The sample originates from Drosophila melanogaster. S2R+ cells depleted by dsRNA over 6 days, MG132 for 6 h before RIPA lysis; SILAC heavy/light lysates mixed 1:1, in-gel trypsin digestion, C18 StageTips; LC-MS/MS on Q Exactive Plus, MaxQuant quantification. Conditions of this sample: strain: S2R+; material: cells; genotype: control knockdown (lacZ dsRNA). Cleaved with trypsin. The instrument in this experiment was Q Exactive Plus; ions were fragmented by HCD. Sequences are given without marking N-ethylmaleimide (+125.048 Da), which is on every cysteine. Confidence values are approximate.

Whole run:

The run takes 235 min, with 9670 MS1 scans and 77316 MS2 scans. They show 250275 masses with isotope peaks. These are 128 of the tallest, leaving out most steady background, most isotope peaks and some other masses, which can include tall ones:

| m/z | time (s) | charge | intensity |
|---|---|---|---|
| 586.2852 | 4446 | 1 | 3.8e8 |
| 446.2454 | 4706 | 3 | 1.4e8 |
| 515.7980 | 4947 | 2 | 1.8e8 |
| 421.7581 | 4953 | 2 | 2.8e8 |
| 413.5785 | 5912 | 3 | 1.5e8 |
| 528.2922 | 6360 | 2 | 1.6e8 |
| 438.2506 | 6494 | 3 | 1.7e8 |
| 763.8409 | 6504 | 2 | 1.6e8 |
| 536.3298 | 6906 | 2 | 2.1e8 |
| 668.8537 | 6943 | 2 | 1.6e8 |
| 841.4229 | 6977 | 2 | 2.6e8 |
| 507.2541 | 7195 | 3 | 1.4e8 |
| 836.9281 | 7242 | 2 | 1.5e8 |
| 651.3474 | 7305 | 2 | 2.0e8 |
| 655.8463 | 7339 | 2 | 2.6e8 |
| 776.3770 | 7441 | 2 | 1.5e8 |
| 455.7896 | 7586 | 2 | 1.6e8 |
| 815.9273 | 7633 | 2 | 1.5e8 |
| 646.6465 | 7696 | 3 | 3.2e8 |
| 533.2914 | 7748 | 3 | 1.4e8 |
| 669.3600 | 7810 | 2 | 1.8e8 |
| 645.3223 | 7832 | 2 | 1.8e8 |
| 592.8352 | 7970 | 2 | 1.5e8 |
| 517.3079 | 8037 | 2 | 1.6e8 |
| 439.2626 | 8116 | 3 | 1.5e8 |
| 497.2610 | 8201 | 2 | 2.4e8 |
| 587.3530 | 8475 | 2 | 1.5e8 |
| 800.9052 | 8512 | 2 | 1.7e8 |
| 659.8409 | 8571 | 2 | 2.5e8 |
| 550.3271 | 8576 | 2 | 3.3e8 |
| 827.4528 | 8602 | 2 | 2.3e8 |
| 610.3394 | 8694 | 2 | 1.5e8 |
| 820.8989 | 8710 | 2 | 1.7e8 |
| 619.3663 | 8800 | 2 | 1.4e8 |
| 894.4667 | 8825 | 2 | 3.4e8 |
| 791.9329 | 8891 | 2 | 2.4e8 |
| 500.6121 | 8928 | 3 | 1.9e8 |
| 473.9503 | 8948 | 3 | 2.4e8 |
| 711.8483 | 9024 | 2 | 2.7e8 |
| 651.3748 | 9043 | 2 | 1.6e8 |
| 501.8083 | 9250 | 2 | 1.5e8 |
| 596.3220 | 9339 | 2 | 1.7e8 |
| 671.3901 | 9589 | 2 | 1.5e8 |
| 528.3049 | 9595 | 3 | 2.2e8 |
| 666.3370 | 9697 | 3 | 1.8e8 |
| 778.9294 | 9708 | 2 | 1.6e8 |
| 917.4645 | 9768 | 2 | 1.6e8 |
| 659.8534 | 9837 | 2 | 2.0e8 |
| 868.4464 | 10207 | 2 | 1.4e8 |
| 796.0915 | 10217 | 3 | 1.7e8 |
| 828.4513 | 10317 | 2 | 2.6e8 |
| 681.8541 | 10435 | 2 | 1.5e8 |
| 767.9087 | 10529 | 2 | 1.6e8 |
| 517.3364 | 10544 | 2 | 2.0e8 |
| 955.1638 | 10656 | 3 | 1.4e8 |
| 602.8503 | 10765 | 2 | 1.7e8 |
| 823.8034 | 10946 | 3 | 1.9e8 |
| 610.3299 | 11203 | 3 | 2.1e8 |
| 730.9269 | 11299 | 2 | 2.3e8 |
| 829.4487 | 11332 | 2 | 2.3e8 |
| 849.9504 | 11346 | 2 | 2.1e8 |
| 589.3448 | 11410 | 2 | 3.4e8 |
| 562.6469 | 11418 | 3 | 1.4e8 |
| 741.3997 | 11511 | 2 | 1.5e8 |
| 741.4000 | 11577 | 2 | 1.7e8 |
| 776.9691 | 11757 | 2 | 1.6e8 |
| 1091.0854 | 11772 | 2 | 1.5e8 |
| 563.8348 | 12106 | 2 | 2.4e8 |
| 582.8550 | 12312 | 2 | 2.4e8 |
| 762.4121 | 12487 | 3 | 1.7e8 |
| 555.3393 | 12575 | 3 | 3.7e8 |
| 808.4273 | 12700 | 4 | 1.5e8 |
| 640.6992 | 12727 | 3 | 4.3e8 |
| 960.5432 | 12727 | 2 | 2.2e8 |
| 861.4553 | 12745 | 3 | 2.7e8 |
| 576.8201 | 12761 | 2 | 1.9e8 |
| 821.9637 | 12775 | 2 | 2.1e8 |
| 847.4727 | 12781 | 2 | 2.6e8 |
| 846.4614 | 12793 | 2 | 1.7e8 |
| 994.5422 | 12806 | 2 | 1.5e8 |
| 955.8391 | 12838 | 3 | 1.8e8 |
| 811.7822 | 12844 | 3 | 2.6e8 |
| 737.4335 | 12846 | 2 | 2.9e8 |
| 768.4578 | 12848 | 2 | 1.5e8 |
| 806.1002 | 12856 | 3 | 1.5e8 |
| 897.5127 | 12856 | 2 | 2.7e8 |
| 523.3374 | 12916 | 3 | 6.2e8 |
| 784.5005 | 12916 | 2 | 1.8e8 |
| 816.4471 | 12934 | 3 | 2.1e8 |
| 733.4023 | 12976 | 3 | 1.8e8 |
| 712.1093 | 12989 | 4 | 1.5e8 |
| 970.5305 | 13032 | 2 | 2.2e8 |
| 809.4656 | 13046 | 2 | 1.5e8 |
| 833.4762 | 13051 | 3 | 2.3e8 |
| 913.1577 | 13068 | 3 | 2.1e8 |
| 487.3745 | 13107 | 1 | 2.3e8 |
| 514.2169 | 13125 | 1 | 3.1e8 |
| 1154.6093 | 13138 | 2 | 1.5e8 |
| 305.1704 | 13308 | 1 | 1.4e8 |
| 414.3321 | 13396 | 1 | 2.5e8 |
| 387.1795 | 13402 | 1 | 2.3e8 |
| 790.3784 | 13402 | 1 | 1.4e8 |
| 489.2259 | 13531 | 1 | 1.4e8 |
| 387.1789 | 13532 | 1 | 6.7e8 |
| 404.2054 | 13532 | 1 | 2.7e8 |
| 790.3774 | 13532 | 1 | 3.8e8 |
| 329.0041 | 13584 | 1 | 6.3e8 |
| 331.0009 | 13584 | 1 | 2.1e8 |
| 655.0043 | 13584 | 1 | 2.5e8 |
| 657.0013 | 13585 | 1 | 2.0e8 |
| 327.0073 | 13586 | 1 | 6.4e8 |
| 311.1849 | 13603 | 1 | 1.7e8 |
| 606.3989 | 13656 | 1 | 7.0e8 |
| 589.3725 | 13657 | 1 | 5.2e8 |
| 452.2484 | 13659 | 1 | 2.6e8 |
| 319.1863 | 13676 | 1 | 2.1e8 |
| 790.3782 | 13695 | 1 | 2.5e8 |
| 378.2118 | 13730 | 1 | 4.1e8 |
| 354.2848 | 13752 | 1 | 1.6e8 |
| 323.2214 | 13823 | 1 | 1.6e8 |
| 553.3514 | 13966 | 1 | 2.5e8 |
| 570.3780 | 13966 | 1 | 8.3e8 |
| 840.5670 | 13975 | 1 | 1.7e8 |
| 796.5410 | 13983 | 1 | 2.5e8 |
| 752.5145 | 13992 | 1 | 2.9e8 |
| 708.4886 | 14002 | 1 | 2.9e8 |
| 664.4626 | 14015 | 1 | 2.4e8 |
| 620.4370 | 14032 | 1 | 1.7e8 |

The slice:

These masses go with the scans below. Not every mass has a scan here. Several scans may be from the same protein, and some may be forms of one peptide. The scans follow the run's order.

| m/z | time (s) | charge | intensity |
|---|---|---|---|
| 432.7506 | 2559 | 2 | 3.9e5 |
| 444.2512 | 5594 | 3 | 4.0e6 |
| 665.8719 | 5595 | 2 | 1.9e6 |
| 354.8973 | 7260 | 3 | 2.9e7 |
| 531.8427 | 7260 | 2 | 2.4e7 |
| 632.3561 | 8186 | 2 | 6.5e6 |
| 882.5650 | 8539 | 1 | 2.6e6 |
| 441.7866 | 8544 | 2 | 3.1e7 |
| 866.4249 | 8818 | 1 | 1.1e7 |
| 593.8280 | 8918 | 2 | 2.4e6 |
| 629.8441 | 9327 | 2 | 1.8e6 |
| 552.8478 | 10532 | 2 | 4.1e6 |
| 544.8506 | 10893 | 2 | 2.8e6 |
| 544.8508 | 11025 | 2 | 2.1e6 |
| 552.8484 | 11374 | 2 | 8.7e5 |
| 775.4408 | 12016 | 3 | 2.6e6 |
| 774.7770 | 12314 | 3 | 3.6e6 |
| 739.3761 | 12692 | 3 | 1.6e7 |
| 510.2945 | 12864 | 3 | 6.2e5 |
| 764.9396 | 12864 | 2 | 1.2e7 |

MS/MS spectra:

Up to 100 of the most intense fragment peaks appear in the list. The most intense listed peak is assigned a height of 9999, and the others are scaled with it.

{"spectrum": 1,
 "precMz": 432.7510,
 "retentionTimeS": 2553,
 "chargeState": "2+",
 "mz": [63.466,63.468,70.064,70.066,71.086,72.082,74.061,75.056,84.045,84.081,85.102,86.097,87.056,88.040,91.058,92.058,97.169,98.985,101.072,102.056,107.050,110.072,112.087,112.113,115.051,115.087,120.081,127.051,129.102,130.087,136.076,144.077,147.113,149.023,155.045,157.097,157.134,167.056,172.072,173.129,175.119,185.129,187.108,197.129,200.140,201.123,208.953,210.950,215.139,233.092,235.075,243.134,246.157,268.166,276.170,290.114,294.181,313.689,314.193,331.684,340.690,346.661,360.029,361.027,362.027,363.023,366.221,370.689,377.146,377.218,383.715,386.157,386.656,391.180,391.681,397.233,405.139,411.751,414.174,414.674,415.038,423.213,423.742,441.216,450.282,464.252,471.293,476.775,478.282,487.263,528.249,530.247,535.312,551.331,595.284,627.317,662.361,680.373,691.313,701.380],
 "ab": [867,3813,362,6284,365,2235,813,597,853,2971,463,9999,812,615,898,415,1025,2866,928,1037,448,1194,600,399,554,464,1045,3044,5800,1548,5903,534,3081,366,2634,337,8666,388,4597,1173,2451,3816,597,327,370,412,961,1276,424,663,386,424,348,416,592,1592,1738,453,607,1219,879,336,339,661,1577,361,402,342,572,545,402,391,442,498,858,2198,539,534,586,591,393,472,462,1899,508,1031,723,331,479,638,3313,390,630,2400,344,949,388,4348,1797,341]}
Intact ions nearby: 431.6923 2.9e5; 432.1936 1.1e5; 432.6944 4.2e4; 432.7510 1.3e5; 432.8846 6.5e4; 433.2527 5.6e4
Shortlist:
1) ALETFKR: 70%
Matched peaks: y1 = 175.119, y3 = 450.282, y4 = 551.331, y4^2 = 276.170, y5 = 680.373, y5^2 = 340.690, y6^2 = 397.233, b2 = 185.129, y5-H2O = 662.361, y5-H2O^2 = 331.684, a2 = 157.134, parent-H2O^2 = 423.742, int(TFK) = 377.218, immonium T = 74.061, immonium E-H2O = 84.045, immonium K-NH3 = 84.081, immonium L/I = 86.097, immonium E = 102.056, immonium R-NH3 = 112.087, immonium F = 120.081

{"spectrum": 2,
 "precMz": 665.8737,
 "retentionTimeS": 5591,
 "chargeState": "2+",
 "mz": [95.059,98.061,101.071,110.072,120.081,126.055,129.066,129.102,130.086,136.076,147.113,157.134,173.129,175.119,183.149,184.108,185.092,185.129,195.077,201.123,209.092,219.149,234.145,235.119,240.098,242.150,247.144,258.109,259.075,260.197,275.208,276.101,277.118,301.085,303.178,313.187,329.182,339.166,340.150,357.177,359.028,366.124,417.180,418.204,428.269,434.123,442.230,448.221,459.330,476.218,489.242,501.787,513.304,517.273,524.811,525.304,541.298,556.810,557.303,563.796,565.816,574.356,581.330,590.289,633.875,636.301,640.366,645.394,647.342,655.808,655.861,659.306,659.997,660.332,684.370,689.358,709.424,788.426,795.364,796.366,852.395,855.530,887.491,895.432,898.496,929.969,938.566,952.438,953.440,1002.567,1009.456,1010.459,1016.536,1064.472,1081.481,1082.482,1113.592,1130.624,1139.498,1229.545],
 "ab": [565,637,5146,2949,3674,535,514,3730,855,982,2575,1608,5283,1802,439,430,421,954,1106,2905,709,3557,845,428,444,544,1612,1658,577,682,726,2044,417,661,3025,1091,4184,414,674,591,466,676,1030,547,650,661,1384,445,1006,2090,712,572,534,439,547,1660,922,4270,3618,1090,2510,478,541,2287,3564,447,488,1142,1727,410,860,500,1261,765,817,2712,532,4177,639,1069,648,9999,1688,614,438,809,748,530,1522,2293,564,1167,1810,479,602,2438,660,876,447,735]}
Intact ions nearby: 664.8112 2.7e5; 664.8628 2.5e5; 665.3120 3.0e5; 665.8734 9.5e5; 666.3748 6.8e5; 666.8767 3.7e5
Shortlist:
1) SIQM[Oxidation]PIADALKK: 99%
Matched peaks: y1 = 147.113, y2 = 275.208, y4 = 459.330, y5 = 574.356, y6 = 645.394, y8 = 855.530, y8^2 = 428.269, y9 = 1002.567, y9^2 = 501.787, y10 = 1130.624, y10^2 = 565.816, b2 = 201.123, b3 = 329.182, b4 = 476.218, y1-H2O = 129.102, y1-NH3 = 130.086, y9-CH4SO = 938.566, y10-NH3 = 1113.592, y10-H2O^2 = 556.810, y10-NH3^2 = 557.303, a2 = 173.129, a4 = 448.221, parent-CH4SO^2 = 633.875, int(ADA) = 258.109, int(PIADAL) = 581.330, immonium Q = 101.071
Another precursor seems to contribute: ALQEVVVTADQR/2 at m/z 664.86, with y1 = 175.119, b2 = 185.129, y2 = 303.178, b3 = 313.187, y3 = 418.204, b4 = 442.230, y4 = 489.242, b5 = 541.298, y5 = 590.289, b6 = 640.366, y6 = 689.358, y7 = 788.426, y8 = 887.491, y9 = 1016.536

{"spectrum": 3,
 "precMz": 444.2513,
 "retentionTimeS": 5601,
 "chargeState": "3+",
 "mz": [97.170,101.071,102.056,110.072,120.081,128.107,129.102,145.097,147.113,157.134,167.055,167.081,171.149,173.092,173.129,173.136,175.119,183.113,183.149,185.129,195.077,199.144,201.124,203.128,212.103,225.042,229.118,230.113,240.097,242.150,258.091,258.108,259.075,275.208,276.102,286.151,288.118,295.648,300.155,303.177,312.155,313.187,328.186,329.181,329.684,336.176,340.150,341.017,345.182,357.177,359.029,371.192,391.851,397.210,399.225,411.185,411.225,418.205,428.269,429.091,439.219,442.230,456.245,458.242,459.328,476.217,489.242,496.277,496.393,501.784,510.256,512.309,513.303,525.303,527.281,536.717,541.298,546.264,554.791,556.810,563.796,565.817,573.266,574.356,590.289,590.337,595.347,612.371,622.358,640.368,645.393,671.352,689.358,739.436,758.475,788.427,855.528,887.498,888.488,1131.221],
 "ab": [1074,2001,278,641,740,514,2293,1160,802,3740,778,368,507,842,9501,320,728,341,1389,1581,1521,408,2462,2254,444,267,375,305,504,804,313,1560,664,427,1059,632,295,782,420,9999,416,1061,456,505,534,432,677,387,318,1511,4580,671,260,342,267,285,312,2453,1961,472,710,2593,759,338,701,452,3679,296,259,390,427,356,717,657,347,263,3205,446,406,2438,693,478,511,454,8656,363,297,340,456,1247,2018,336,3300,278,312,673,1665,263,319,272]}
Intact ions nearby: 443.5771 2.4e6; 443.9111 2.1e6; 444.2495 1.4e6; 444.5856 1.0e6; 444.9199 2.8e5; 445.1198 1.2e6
Same neutral mass as scan 2, in a different charge state and at about the same time. Recurring here: scan 2's y2, y4, y5, y6, y8, y8^2, y9^2 and y10^2.
Shortlist:
1) SIQM[Oxidation]PIADALKK: 99%
Matched peaks: y1 = 147.113, y2 = 275.208, y4 = 459.328, y5 = 574.356, y6 = 645.393, y7 = 758.475, y8 = 855.528, y8^2 = 428.269, y9^2 = 501.784, y10^2 = 565.817, y11^2 = 622.358, b2 = 201.124, b3 = 329.181, b4 = 476.217, b5 = 573.266, y1-H2O = 129.102, y10-H2O^2 = 556.810, b2-H2O = 183.113, b3-NH3 = 312.155, a2 = 173.129, int(ADA) = 258.108, int(IAD) = 300.155, int(IADA) = 371.192, int(PIAD) = 397.210, immonium Q = 101.071

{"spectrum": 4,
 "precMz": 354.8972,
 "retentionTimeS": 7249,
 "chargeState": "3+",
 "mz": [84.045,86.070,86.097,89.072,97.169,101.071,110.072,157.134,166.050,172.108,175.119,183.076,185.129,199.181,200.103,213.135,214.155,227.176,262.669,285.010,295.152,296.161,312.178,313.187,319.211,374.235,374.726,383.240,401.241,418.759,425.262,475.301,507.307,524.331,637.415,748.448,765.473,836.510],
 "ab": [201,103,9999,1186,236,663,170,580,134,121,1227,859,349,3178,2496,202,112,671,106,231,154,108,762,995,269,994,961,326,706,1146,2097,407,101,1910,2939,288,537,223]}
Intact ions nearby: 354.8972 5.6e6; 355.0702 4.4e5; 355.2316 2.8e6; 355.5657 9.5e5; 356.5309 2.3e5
Shortlist:
1) LLAQLVLHR: 99%
Matched peaks: y1 = 175.119, y2 = 312.178, y3 = 425.262, y3^2 = 213.135, y4 = 524.331, y4^2 = 262.669, y5 = 637.415, y5^2 = 319.211, y6 = 765.473, y6^2 = 383.240, y7 = 836.510, y7^2 = 418.759, y8^2 = 475.301, b2 = 227.176, y2-NH3 = 295.152, y4-NH3 = 507.307, y6-NH3 = 748.448, y6-NH3^2 = 374.726, a2 = 199.181, int(LA-CO) = 157.134, int(AQ-CO) = 172.108, int(LA) = 185.129, int(AQ) = 200.103, int(LAQ) = 313.187, immonium Q-NH3 = 84.045, immonium L/I = 86.097, immonium Q = 101.071, immonium H = 110.072

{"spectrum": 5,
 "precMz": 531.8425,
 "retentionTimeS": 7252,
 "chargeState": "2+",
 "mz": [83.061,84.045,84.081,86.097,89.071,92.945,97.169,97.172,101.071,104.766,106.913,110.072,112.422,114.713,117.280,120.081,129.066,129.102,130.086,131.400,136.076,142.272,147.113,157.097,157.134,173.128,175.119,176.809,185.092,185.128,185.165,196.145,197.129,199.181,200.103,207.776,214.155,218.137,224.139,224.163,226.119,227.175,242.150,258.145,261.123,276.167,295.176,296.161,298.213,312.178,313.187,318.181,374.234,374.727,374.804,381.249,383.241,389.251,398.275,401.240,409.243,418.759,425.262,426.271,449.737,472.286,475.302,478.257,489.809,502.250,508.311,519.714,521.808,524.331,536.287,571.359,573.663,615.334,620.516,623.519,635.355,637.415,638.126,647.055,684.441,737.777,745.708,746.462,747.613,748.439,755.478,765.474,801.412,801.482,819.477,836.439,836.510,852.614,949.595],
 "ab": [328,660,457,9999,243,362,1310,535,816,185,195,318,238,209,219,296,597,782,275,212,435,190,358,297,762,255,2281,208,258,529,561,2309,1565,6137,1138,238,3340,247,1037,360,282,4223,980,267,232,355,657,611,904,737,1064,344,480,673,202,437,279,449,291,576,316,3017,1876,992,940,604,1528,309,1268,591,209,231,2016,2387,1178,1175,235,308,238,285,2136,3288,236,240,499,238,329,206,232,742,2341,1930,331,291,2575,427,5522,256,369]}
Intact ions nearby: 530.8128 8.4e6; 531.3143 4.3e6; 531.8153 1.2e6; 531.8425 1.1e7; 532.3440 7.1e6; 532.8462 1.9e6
Same neutral mass as scan 4, at another charge and at about the same time. Recurring here: that scan's y3, y4, y5, y6, y6^2, y7, y7^2 and y8^2.
Shortlist:
1) LLAQLVLHR: 99%
Matched peaks: y1 = 175.119, y2 = 312.178, y3 = 425.262, y4 = 524.331, y5 = 637.415, y6 = 765.474, y6^2 = 383.241, y7 = 836.510, y7^2 = 418.759, y8 = 949.595, y8^2 = 475.302, b2 = 227.175, b3 = 298.213, b4 = 426.271, y6-NH3 = 748.439, y6-NH3^2 = 374.727, y7-NH3 = 819.477, b4-NH3 = 409.243, a2 = 199.181, a4 = 398.275, int(LA-CO) = 157.134, int(LA) = 185.128, int(AQ) = 200.103, immonium Q-NH3 = 84.045, immonium L/I = 86.097, immonium Q = 101.071, immonium H = 110.072
Another precursor seems to contribute: QIAIVM[Oxidation]LTR/2 at m/z 530.81, with b2 = 242.150, y2 = 276.167, b3 = 313.187, y3 = 389.251, y4 = 536.287, y5 = 635.355

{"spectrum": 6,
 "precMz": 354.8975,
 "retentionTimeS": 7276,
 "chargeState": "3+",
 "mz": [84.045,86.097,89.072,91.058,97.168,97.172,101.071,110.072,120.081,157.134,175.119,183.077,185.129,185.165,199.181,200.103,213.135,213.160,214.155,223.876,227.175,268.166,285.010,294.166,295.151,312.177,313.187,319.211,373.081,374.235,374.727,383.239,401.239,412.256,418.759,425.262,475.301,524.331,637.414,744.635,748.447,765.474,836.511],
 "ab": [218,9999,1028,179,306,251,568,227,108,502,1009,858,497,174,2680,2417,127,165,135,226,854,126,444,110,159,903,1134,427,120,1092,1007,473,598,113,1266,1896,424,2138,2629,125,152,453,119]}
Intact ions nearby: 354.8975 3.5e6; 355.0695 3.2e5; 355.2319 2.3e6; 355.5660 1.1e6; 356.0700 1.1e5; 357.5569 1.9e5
The same neutral mass as scan 5, in a different charge state and at about the same time. Recurring here: that scan's y3, y4, y5, y6, y6^2, y7, y7^2 and y8^2.
Shortlist:
1) LLAQLVLHR: 99%
Matched peaks: y1 = 175.119, y2 = 312.177, y3 = 425.262, y3^2 = 213.135, y4 = 524.331, y5 = 637.414, y5^2 = 319.211, y6 = 765.474, y6^2 = 383.239, y7 = 836.511, y7^2 = 418.759, y8^2 = 475.301, b2 = 227.175, y2-H2O = 294.166, y2-NH3 = 295.151, y6-NH3 = 748.447, y6-NH3^2 = 374.727, a2 = 199.181, int(LA-CO) = 157.134, int(LA) = 185.129, int(LV-CO) = 185.165, int(AQ) = 200.103, int(LV) = 213.160, int(LAQ) = 313.187, int(AQLV) = 412.256, immonium Q-NH3 = 84.045, immonium L/I = 86.097, immonium Q = 101.071, immonium H = 110.072

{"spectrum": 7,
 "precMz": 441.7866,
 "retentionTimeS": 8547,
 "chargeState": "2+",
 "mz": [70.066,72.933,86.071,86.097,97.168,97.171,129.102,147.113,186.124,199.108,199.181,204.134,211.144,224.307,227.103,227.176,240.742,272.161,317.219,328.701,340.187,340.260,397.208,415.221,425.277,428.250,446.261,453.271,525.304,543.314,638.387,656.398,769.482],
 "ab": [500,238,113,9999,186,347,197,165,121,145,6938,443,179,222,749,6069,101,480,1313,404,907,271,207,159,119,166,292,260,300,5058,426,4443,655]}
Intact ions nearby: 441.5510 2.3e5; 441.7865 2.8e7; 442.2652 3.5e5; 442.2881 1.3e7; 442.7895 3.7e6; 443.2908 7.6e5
Shortlist:
1) LLLPELGK: 99%
Matched peaks: y1 = 147.113, y2 = 204.134, y3 = 317.219, y4 = 446.261, y5 = 543.314, y5^2 = 272.161, y6 = 656.398, y6^2 = 328.701, y7 = 769.482, b2 = 227.176, b3 = 340.260, y1-H2O = 129.102, y2-H2O = 186.124, y4-H2O = 428.250, y5-H2O = 525.304, y6-H2O = 638.387, a2 = 199.181, int(PE-CO) = 199.108, int(LP) = 211.144, int(PE) = 227.103, int(LPE) = 340.187, int(PELG) = 397.208, int(LLPE) = 453.271, immonium P = 70.066, immonium L/I = 86.097

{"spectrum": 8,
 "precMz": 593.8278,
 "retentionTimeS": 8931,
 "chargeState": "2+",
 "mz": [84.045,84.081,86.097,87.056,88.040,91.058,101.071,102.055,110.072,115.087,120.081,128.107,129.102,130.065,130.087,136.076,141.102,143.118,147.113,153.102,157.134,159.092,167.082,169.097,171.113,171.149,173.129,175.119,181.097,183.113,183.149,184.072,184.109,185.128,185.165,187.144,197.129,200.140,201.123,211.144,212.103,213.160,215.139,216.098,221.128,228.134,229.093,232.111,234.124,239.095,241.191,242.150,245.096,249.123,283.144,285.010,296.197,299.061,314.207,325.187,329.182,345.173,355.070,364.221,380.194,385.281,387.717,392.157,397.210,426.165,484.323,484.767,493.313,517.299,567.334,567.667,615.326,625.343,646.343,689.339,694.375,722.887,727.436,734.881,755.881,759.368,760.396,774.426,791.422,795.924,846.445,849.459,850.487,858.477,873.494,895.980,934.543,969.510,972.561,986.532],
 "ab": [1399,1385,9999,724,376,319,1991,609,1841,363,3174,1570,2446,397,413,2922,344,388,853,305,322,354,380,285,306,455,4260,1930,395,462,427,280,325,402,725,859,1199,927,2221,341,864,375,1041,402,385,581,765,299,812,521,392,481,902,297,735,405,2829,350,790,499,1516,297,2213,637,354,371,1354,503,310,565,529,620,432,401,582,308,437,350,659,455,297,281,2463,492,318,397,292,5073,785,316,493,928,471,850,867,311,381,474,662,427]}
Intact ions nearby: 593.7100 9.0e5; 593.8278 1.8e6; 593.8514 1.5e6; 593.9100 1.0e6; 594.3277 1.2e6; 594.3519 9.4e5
Against scan 3, this peptide measures about 144.09 Da lighter. Recurring here: that scan's b2, b3 and y1.
Shortlist:
1) SIQMPIADALK: 99%
Matched peaks: y1 = 147.113, y5 = 517.299, y7 = 727.436, y7^2 = 364.221, y8 = 858.477, y9 = 986.532, b2 = 201.123, b3 = 329.182, y1-H2O = 129.102, y1-NH3 = 130.087, y3-NH3 = 314.207, y9-NH3 = 969.510, y9-H2O^2 = 484.767, b2-H2O = 183.113, a2 = 173.129, int(PIAD) = 397.210, immonium Q-NH3 = 84.045, immonium K-NH3 = 84.081, immonium L/I = 86.097, immonium D = 88.040, immonium Q = 101.071

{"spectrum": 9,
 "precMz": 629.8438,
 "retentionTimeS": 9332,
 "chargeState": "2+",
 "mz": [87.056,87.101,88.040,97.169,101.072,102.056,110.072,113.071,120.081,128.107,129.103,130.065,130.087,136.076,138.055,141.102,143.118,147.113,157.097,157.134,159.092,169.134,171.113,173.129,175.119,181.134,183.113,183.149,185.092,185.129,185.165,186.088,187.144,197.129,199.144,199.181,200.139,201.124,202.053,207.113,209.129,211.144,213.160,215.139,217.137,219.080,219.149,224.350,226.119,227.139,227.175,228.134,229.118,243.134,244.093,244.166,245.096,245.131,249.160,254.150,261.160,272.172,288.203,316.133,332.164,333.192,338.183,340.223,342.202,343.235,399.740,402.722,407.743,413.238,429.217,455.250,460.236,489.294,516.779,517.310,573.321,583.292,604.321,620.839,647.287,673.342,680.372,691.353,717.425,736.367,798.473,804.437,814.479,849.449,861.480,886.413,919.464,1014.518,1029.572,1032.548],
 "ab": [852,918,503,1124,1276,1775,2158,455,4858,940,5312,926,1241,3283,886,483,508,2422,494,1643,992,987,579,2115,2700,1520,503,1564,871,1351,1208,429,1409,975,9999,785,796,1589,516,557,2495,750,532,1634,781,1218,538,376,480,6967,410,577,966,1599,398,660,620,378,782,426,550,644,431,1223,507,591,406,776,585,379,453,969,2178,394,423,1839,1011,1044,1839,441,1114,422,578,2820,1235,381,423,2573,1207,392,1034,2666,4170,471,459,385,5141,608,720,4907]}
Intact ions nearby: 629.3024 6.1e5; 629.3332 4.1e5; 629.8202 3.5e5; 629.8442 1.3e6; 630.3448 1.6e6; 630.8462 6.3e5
Shortlist:
1) [Acetyl]-ALLDLSDRWK: 85%
Matched peaks: y1 = 147.113, y2 = 333.192, y3 = 489.294, y4 = 604.321, y5 = 691.353, y6 = 804.437, y6^2 = 402.722, y7 = 919.464, y7^2 = 460.236, y8 = 1032.548, y8^2 = 516.779, y9^2 = 573.321, b2 = 227.139, b3 = 340.223, b4 = 455.250, y1-H2O = 129.103, y1-NH3 = 130.087, y5-H2O = 673.342, b2-H2O = 209.129, a2 = 199.144, parent-H2O^2 = 620.839, int(LLD) = 342.202, immonium D = 88.040, immonium W = 159.092

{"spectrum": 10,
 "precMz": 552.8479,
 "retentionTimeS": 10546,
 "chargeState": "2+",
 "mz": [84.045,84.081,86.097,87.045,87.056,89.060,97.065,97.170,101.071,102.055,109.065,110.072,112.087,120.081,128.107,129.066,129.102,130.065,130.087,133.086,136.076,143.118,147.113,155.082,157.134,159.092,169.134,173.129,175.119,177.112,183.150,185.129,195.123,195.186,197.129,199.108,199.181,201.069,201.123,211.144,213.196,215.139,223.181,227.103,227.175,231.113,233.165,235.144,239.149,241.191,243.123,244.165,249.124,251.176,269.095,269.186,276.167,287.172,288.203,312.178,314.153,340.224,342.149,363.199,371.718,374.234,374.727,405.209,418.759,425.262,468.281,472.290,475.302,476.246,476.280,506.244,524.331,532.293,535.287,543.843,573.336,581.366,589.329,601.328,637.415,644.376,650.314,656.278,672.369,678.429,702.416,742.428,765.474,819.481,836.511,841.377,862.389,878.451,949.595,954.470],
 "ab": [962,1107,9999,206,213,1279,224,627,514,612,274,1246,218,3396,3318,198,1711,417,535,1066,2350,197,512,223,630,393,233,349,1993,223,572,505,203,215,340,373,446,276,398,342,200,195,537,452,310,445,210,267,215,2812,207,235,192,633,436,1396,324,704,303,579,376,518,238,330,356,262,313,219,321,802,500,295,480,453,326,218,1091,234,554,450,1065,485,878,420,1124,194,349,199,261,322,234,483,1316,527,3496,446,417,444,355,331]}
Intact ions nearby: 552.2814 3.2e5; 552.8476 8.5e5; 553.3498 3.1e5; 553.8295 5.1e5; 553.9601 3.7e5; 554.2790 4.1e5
Against scan 6, this peptide measures about 42.01 Da heavier. Recurring here: scan 6's y2, y3, y4, y5, y6, y7, y7^2 and y8^2. Shifted by that mass: that scan's b2 to 269.186.
Shortlist:
1) [Acetyl]-LLAQLVLHR: 85%
Matched peaks: y1 = 175.119, y2 = 312.178, y3 = 425.262, y4 = 524.331, y5 = 637.415, y6 = 765.474, y7 = 836.511, y7^2 = 418.759, y8 = 949.595, y8^2 = 475.302, b2 = 269.186, b3 = 340.224, b4 = 468.281, b5 = 581.366, y6-NH3^2 = 374.727, y7-NH3 = 819.481, b2-H2O = 251.176, a1 = 128.107, a2 = 241.191, parent-H2O^2 = 543.843, int(LA-CO) = 157.134, int(LA) = 185.129, immonium Q-NH3 = 84.045, immonium L/I = 86.097, immonium Q = 101.071, immonium H = 110.072, immonium R-NH3 = 112.087

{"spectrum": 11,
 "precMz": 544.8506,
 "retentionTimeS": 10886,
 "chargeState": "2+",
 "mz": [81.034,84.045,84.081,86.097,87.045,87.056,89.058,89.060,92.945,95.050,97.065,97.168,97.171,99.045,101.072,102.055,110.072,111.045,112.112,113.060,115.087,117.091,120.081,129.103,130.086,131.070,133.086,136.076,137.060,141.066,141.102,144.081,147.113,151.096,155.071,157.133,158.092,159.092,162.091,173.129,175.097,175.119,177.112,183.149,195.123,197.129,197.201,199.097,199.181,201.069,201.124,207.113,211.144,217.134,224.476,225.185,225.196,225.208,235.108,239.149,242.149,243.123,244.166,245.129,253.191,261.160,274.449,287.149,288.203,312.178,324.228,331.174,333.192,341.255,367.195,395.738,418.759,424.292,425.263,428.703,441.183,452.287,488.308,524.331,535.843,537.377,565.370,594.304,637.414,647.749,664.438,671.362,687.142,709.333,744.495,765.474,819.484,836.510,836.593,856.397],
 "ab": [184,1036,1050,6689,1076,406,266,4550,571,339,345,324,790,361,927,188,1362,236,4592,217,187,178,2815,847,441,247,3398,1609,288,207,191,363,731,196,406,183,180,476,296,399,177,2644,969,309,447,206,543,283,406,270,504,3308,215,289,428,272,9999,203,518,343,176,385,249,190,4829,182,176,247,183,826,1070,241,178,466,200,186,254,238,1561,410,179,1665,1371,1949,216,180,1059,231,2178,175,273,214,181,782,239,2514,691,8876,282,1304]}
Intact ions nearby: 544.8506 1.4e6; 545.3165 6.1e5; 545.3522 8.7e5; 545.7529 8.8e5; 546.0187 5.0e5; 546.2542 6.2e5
Shortlist:
1) [Delta:H(2)C(2)]-LLAQLVLHR: 35%
Matched peaks: y1 = 175.119, y2 = 312.178, y3 = 425.263, y4 = 524.331, y5 = 637.414, y6 = 765.474, y7 = 836.510, y7^2 = 418.759, b2 = 253.191, b3 = 324.228, b4 = 452.287, b5 = 565.370, b6 = 664.438, y1-NH3 = 158.092, y7-NH3 = 819.484, a1 = 112.112, a2 = 225.196, a4 = 424.292, a5 = 537.377, parent-H2O^2 = 535.843, int(QL) = 242.149, immonium Q-NH3 = 84.045, immonium L/I = 86.097, immonium Q = 101.072, immonium H = 110.072

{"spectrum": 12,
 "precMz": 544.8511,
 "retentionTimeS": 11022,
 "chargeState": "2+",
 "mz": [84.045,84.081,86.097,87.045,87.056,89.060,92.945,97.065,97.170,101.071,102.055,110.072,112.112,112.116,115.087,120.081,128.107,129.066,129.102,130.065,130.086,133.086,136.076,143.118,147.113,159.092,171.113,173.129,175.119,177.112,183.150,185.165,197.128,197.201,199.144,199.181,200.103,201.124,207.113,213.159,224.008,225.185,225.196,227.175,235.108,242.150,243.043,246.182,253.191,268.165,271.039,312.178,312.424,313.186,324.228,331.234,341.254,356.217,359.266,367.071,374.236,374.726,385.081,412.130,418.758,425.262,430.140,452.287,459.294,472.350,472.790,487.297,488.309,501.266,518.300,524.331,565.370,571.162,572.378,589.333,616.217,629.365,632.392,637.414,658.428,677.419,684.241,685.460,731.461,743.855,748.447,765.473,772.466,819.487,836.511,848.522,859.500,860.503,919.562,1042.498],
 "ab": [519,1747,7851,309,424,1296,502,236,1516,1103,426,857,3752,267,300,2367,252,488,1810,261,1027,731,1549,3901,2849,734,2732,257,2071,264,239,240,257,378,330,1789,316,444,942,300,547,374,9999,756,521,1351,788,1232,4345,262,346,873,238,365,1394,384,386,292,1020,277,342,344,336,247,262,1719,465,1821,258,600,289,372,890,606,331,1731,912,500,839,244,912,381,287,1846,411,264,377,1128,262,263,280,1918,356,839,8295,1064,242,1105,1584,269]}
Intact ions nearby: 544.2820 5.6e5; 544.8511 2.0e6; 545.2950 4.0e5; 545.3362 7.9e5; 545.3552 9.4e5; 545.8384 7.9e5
Against scan 6, the neutral mass is about 26.02 Da heavier. The peaks in common include scan 6's y1, y2, y3, y4, y5, y6, y7 and y7^2. Shifted by that mass: scan 6's b2 to 253.191.
Shortlist:
1) [Delta:H(2)C(2)]-LLAQLVLHR: 55%
Matched peaks: y1 = 175.119, y2 = 312.178, y3 = 425.262, y4 = 524.331, y5 = 637.414, y6 = 765.473, y7 = 836.511, y7^2 = 418.758, b2 = 253.191, b3 = 324.228, b4 = 452.287, b5 = 565.370, y6-NH3 = 748.447, y6-NH3^2 = 374.726, y7-NH3 = 819.487, a1 = 112.112, a2 = 225.196, int(LV-CO) = 185.165, int(AQ) = 200.103, int(LV) = 213.159, int(QL) = 242.150, int(LAQ) = 313.186, immonium Q-NH3 = 84.045, immonium L/I = 86.097, immonium Q = 101.071, immonium H = 110.072

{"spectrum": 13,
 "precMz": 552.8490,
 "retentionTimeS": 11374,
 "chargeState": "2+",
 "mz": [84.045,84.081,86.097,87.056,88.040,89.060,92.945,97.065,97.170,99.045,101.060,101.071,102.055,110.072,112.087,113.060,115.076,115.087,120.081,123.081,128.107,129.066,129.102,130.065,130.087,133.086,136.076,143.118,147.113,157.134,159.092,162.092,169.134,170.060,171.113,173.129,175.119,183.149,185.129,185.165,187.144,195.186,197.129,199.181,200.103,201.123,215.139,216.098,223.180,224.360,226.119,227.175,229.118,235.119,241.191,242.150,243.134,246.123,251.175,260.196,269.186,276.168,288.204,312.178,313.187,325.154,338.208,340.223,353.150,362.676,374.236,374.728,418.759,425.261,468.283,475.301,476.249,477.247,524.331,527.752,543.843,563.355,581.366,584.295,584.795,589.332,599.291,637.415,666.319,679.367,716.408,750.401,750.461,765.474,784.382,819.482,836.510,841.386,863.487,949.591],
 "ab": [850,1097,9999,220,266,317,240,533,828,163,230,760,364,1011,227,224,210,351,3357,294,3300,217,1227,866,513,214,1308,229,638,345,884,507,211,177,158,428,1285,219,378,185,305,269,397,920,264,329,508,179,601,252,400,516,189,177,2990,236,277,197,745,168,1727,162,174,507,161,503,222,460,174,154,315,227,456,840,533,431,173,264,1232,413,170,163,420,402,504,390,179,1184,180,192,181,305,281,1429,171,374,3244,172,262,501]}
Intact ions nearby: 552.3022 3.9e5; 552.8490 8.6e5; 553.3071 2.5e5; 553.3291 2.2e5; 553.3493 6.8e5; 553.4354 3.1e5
The same precursor as scan 10, but 14 min later. Shared peaks include that scan's y3, y4, y5, y6, y7, y7^2, y8 and y8^2.
Shortlist:
1) [Acetyl]-LLAQLVLHR: 85%
Matched peaks: y1 = 175.119, y2 = 312.178, y3 = 425.261, y4 = 524.331, y5 = 637.415, y6 = 765.474, y7 = 836.510, y7^2 = 418.759, y8 = 949.591, y8^2 = 475.301, b2 = 269.186, b3 = 340.223, b4 = 468.283, b5 = 581.366, y6-NH3^2 = 374.728, y7-NH3 = 819.482, b2-H2O = 251.175, b5-H2O = 563.355, a1 = 128.107, a2 = 241.191, parent-H2O^2 = 543.843, int(LA-CO) = 157.134, int(LA) = 185.129, int(AQ) = 200.103, int(QL) = 242.150, int(LAQ) = 313.187, immonium Q-NH3 = 84.045, immonium L/I = 86.097, immonium Q = 101.071, immonium H = 110.072, immonium R-NH3 = 112.087

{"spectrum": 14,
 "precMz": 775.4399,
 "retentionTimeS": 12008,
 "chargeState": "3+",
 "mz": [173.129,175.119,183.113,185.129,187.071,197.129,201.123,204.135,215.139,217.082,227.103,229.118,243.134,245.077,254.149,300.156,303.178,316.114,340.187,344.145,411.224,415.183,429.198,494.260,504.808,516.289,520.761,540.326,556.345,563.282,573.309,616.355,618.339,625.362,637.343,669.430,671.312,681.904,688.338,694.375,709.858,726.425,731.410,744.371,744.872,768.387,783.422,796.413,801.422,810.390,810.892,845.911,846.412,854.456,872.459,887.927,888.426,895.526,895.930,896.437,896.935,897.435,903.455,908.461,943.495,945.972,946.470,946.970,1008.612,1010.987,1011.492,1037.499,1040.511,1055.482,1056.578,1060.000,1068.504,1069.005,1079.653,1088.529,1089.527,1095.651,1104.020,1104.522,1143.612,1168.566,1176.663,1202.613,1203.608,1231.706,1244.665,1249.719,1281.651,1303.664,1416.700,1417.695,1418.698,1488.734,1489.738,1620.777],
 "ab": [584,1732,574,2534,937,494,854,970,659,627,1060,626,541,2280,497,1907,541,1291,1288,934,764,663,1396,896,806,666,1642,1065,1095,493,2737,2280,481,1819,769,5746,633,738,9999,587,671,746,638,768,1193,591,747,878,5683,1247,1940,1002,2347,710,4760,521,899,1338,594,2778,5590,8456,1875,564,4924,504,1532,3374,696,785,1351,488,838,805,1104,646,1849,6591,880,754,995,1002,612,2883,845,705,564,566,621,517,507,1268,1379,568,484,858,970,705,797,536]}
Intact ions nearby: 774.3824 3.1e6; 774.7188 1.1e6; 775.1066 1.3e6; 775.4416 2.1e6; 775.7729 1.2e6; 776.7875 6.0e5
Shortlist:
1) KQSVLIPELATSLAALN[Deamidated]GNVQR with an M+1 precursor: 90%
Matched peaks: y1 = 175.119, y2 = 303.178, y4 = 516.289, y5 = 573.309, y6 = 688.338, y7 = 801.422, y8 = 872.459, y9 = 943.495, y10 = 1056.578, y11 = 1143.612, y12 = 1244.665, b5 = 556.345, b6 = 669.430, b8 = 895.526, b9 = 1008.612, b9^2 = 504.808, b10 = 1079.653, b10^2 = 540.326, b14^2 = 726.425, y6-NH3 = 671.312, b12-H2O = 1249.719, b12-H2O^2 = 625.362, b13-H2O^2 = 681.904, int(ALN[Deamidated]) = 300.156, int(IPE) = 340.187, int(PELA) = 411.224

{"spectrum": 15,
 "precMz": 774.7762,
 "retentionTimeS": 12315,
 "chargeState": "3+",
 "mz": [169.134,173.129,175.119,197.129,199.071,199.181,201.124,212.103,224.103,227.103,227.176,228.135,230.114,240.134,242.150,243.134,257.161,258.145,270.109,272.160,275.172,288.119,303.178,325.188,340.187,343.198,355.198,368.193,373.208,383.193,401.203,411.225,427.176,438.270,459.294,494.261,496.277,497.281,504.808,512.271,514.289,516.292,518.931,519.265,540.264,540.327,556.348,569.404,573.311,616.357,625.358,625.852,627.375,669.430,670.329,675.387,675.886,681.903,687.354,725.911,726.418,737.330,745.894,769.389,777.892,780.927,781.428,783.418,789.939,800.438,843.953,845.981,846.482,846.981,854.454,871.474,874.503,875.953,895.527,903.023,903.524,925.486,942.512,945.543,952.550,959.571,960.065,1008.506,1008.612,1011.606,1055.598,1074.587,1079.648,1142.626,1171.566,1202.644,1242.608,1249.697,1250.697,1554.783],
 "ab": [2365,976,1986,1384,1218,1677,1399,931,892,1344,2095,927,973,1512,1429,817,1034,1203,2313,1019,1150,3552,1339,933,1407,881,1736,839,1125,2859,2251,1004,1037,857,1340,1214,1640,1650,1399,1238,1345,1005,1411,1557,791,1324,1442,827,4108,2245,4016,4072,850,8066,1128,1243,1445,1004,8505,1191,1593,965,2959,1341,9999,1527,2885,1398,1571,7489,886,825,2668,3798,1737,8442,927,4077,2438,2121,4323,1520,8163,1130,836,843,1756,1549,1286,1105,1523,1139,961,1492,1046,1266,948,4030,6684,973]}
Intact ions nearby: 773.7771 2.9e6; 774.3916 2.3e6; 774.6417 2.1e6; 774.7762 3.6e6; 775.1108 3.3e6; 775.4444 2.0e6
Shortlist:
1) KQSVLIPELATSLAALNGNVQR: 99%
Matched peaks: y1 = 175.119, y2 = 303.178, y4 = 516.292, y5 = 573.311, y6 = 687.354, y7 = 800.438, y8 = 871.474, y9 = 942.512, y10 = 1055.598, y11 = 1142.626, b2 = 257.161, b5 = 556.348, b6 = 669.430, b8 = 895.527, b9 = 1008.612, b9^2 = 504.808, b10 = 1079.648, b10^2 = 540.327, y6-NH3 = 670.329, y7-NH3 = 783.418, y8-NH3 = 854.454, y9-NH3 = 925.486, b2-NH3 = 240.134, b12-NH3 = 1250.697, b12-H2O^2 = 625.358, b12-NH3^2 = 625.852, b13-H2O^2 = 681.903, int(SL-CO) = 173.129, int(LI-CO) = 199.181, int(SL) = 201.124, int(PE) = 227.103, int(LI) = 227.176, int(LN) = 228.135, int(EL) = 243.134, int(SLA) = 272.160, int(IPE) = 340.187, int(SLAA) = 343.198, int(LATS) = 373.208, int(PELA) = 411.225, int(PELAT) = 512.271

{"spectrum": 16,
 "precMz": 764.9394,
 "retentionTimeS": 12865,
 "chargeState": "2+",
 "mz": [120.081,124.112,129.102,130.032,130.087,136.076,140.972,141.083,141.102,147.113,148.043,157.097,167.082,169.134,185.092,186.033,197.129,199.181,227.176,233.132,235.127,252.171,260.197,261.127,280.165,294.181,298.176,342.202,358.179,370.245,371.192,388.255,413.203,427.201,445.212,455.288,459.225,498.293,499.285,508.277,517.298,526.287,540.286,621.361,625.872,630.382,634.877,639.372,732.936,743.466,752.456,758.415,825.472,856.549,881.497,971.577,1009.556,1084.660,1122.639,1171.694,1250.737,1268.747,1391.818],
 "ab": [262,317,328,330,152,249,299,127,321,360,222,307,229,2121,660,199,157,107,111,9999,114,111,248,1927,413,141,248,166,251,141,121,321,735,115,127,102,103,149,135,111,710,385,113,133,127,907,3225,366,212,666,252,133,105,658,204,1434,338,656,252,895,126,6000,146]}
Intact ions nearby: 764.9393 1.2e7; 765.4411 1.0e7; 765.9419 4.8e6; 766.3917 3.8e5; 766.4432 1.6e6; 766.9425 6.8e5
Shortlist:
1) M[Oxidation]LPSIDLLLEQLK: 99%
Matched peaks: y1 = 147.113, y2 = 260.197, y3 = 388.255, y4 = 517.298, y5 = 630.382, y6 = 743.466, y7 = 856.549, y8 = 971.577, y9 = 1084.660, y10 = 1171.694, y11 = 1268.747, y11^2 = 634.877, b2 = 261.127, b3 = 358.179, b4 = 445.212, y1-H2O = 129.102, y1-NH3 = 130.087, y3-H2O = 370.245, y4-H2O = 499.285, y11-H2O = 1250.737, y11-H2O^2 = 625.872, b2-CH4SO = 197.129, b3-CH4SO = 294.181, b4-H2O = 427.201, b5-H2O = 540.286, a2 = 233.132, parent-CH4SO^2 = 732.936, int(PS-CO) = 157.097, int(PS-H2O) = 167.082, int(PS) = 185.092, int(LL-CO) = 199.181, int(LL) = 227.176, int(LPS-H2O) = 280.165, int(LPS) = 298.176, int(IDL) = 342.202, int(LEQ) = 371.192, int(PSID) = 413.203, int(IDLL) = 455.288, int(PSIDL) = 526.287, int(PSIDLL) = 639.372

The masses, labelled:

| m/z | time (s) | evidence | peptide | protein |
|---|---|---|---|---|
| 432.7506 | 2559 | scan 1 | ALETFKR (uncertain) | LP02352p (Q9VD22), if the peptide is right |
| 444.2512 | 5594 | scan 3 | SIQM[Oxidation]PIADALKK | LP02352p (Q9VD22) |
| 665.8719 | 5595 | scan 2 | SIQM[Oxidation]PIADALKK | LP02352p (Q9VD22) |
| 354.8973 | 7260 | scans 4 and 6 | LLAQLVLHR | LP02352p (Q9VD22) |
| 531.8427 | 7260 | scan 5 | LLAQLVLHR | LP02352p (Q9VD22) |
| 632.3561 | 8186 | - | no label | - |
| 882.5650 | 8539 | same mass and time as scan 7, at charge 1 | LLLPELGK | LP02352p (Q9VD22) |
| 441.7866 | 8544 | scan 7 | LLLPELGK | LP02352p (Q9VD22) |
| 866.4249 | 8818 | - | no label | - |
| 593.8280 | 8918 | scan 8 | SIQMPIADALK | LP02352p (Q9VD22) |
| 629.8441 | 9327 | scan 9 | [Acetyl]-ALLDLSDRWK | LP02352p (Q9VD22) |
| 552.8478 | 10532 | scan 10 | [Acetyl]-LLAQLVLHR | LP02352p (Q9VD22) |
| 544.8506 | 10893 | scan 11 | [Delta:H(2)C(2)]-LLAQLVLHR (only a guess) | LP02352p (Q9VD22), if the peptide is right |
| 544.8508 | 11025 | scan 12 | [Delta:H(2)C(2)]-LLAQLVLHR (uncertain) | LP02352p (Q9VD22), if the peptide is right |
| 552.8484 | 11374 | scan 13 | [Acetyl]-LLAQLVLHR | LP02352p (Q9VD22) |
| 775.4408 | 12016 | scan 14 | KQSVLIPELATSLAALN[Deamidated]GNVQR with an M+1 precursor | LP02352p (Q9VD22) |
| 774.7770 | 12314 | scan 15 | KQSVLIPELATSLAALNGNVQR | LP02352p (Q9VD22) |
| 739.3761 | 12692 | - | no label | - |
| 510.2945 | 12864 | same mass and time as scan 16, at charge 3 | M[Oxidation]LPSIDLLLEQLK | LP02352p (Q9VD22) |
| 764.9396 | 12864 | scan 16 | M[Oxidation]LPSIDLLLEQLK | LP02352p (Q9VD22) |

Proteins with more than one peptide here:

- Scans 2, 3, 4, 5, 6, 7, 8, 9, 10, 13, 14, 15 and 16: 7 peptides of LP02352p (Dmel\CG18596, Q9VD22). These scans cover residues 737-746, 775-787, 840-848, 857-868, 887-894 and 939-960 of its 1136 residues. Scans 1, 11 and 12 may belong here too.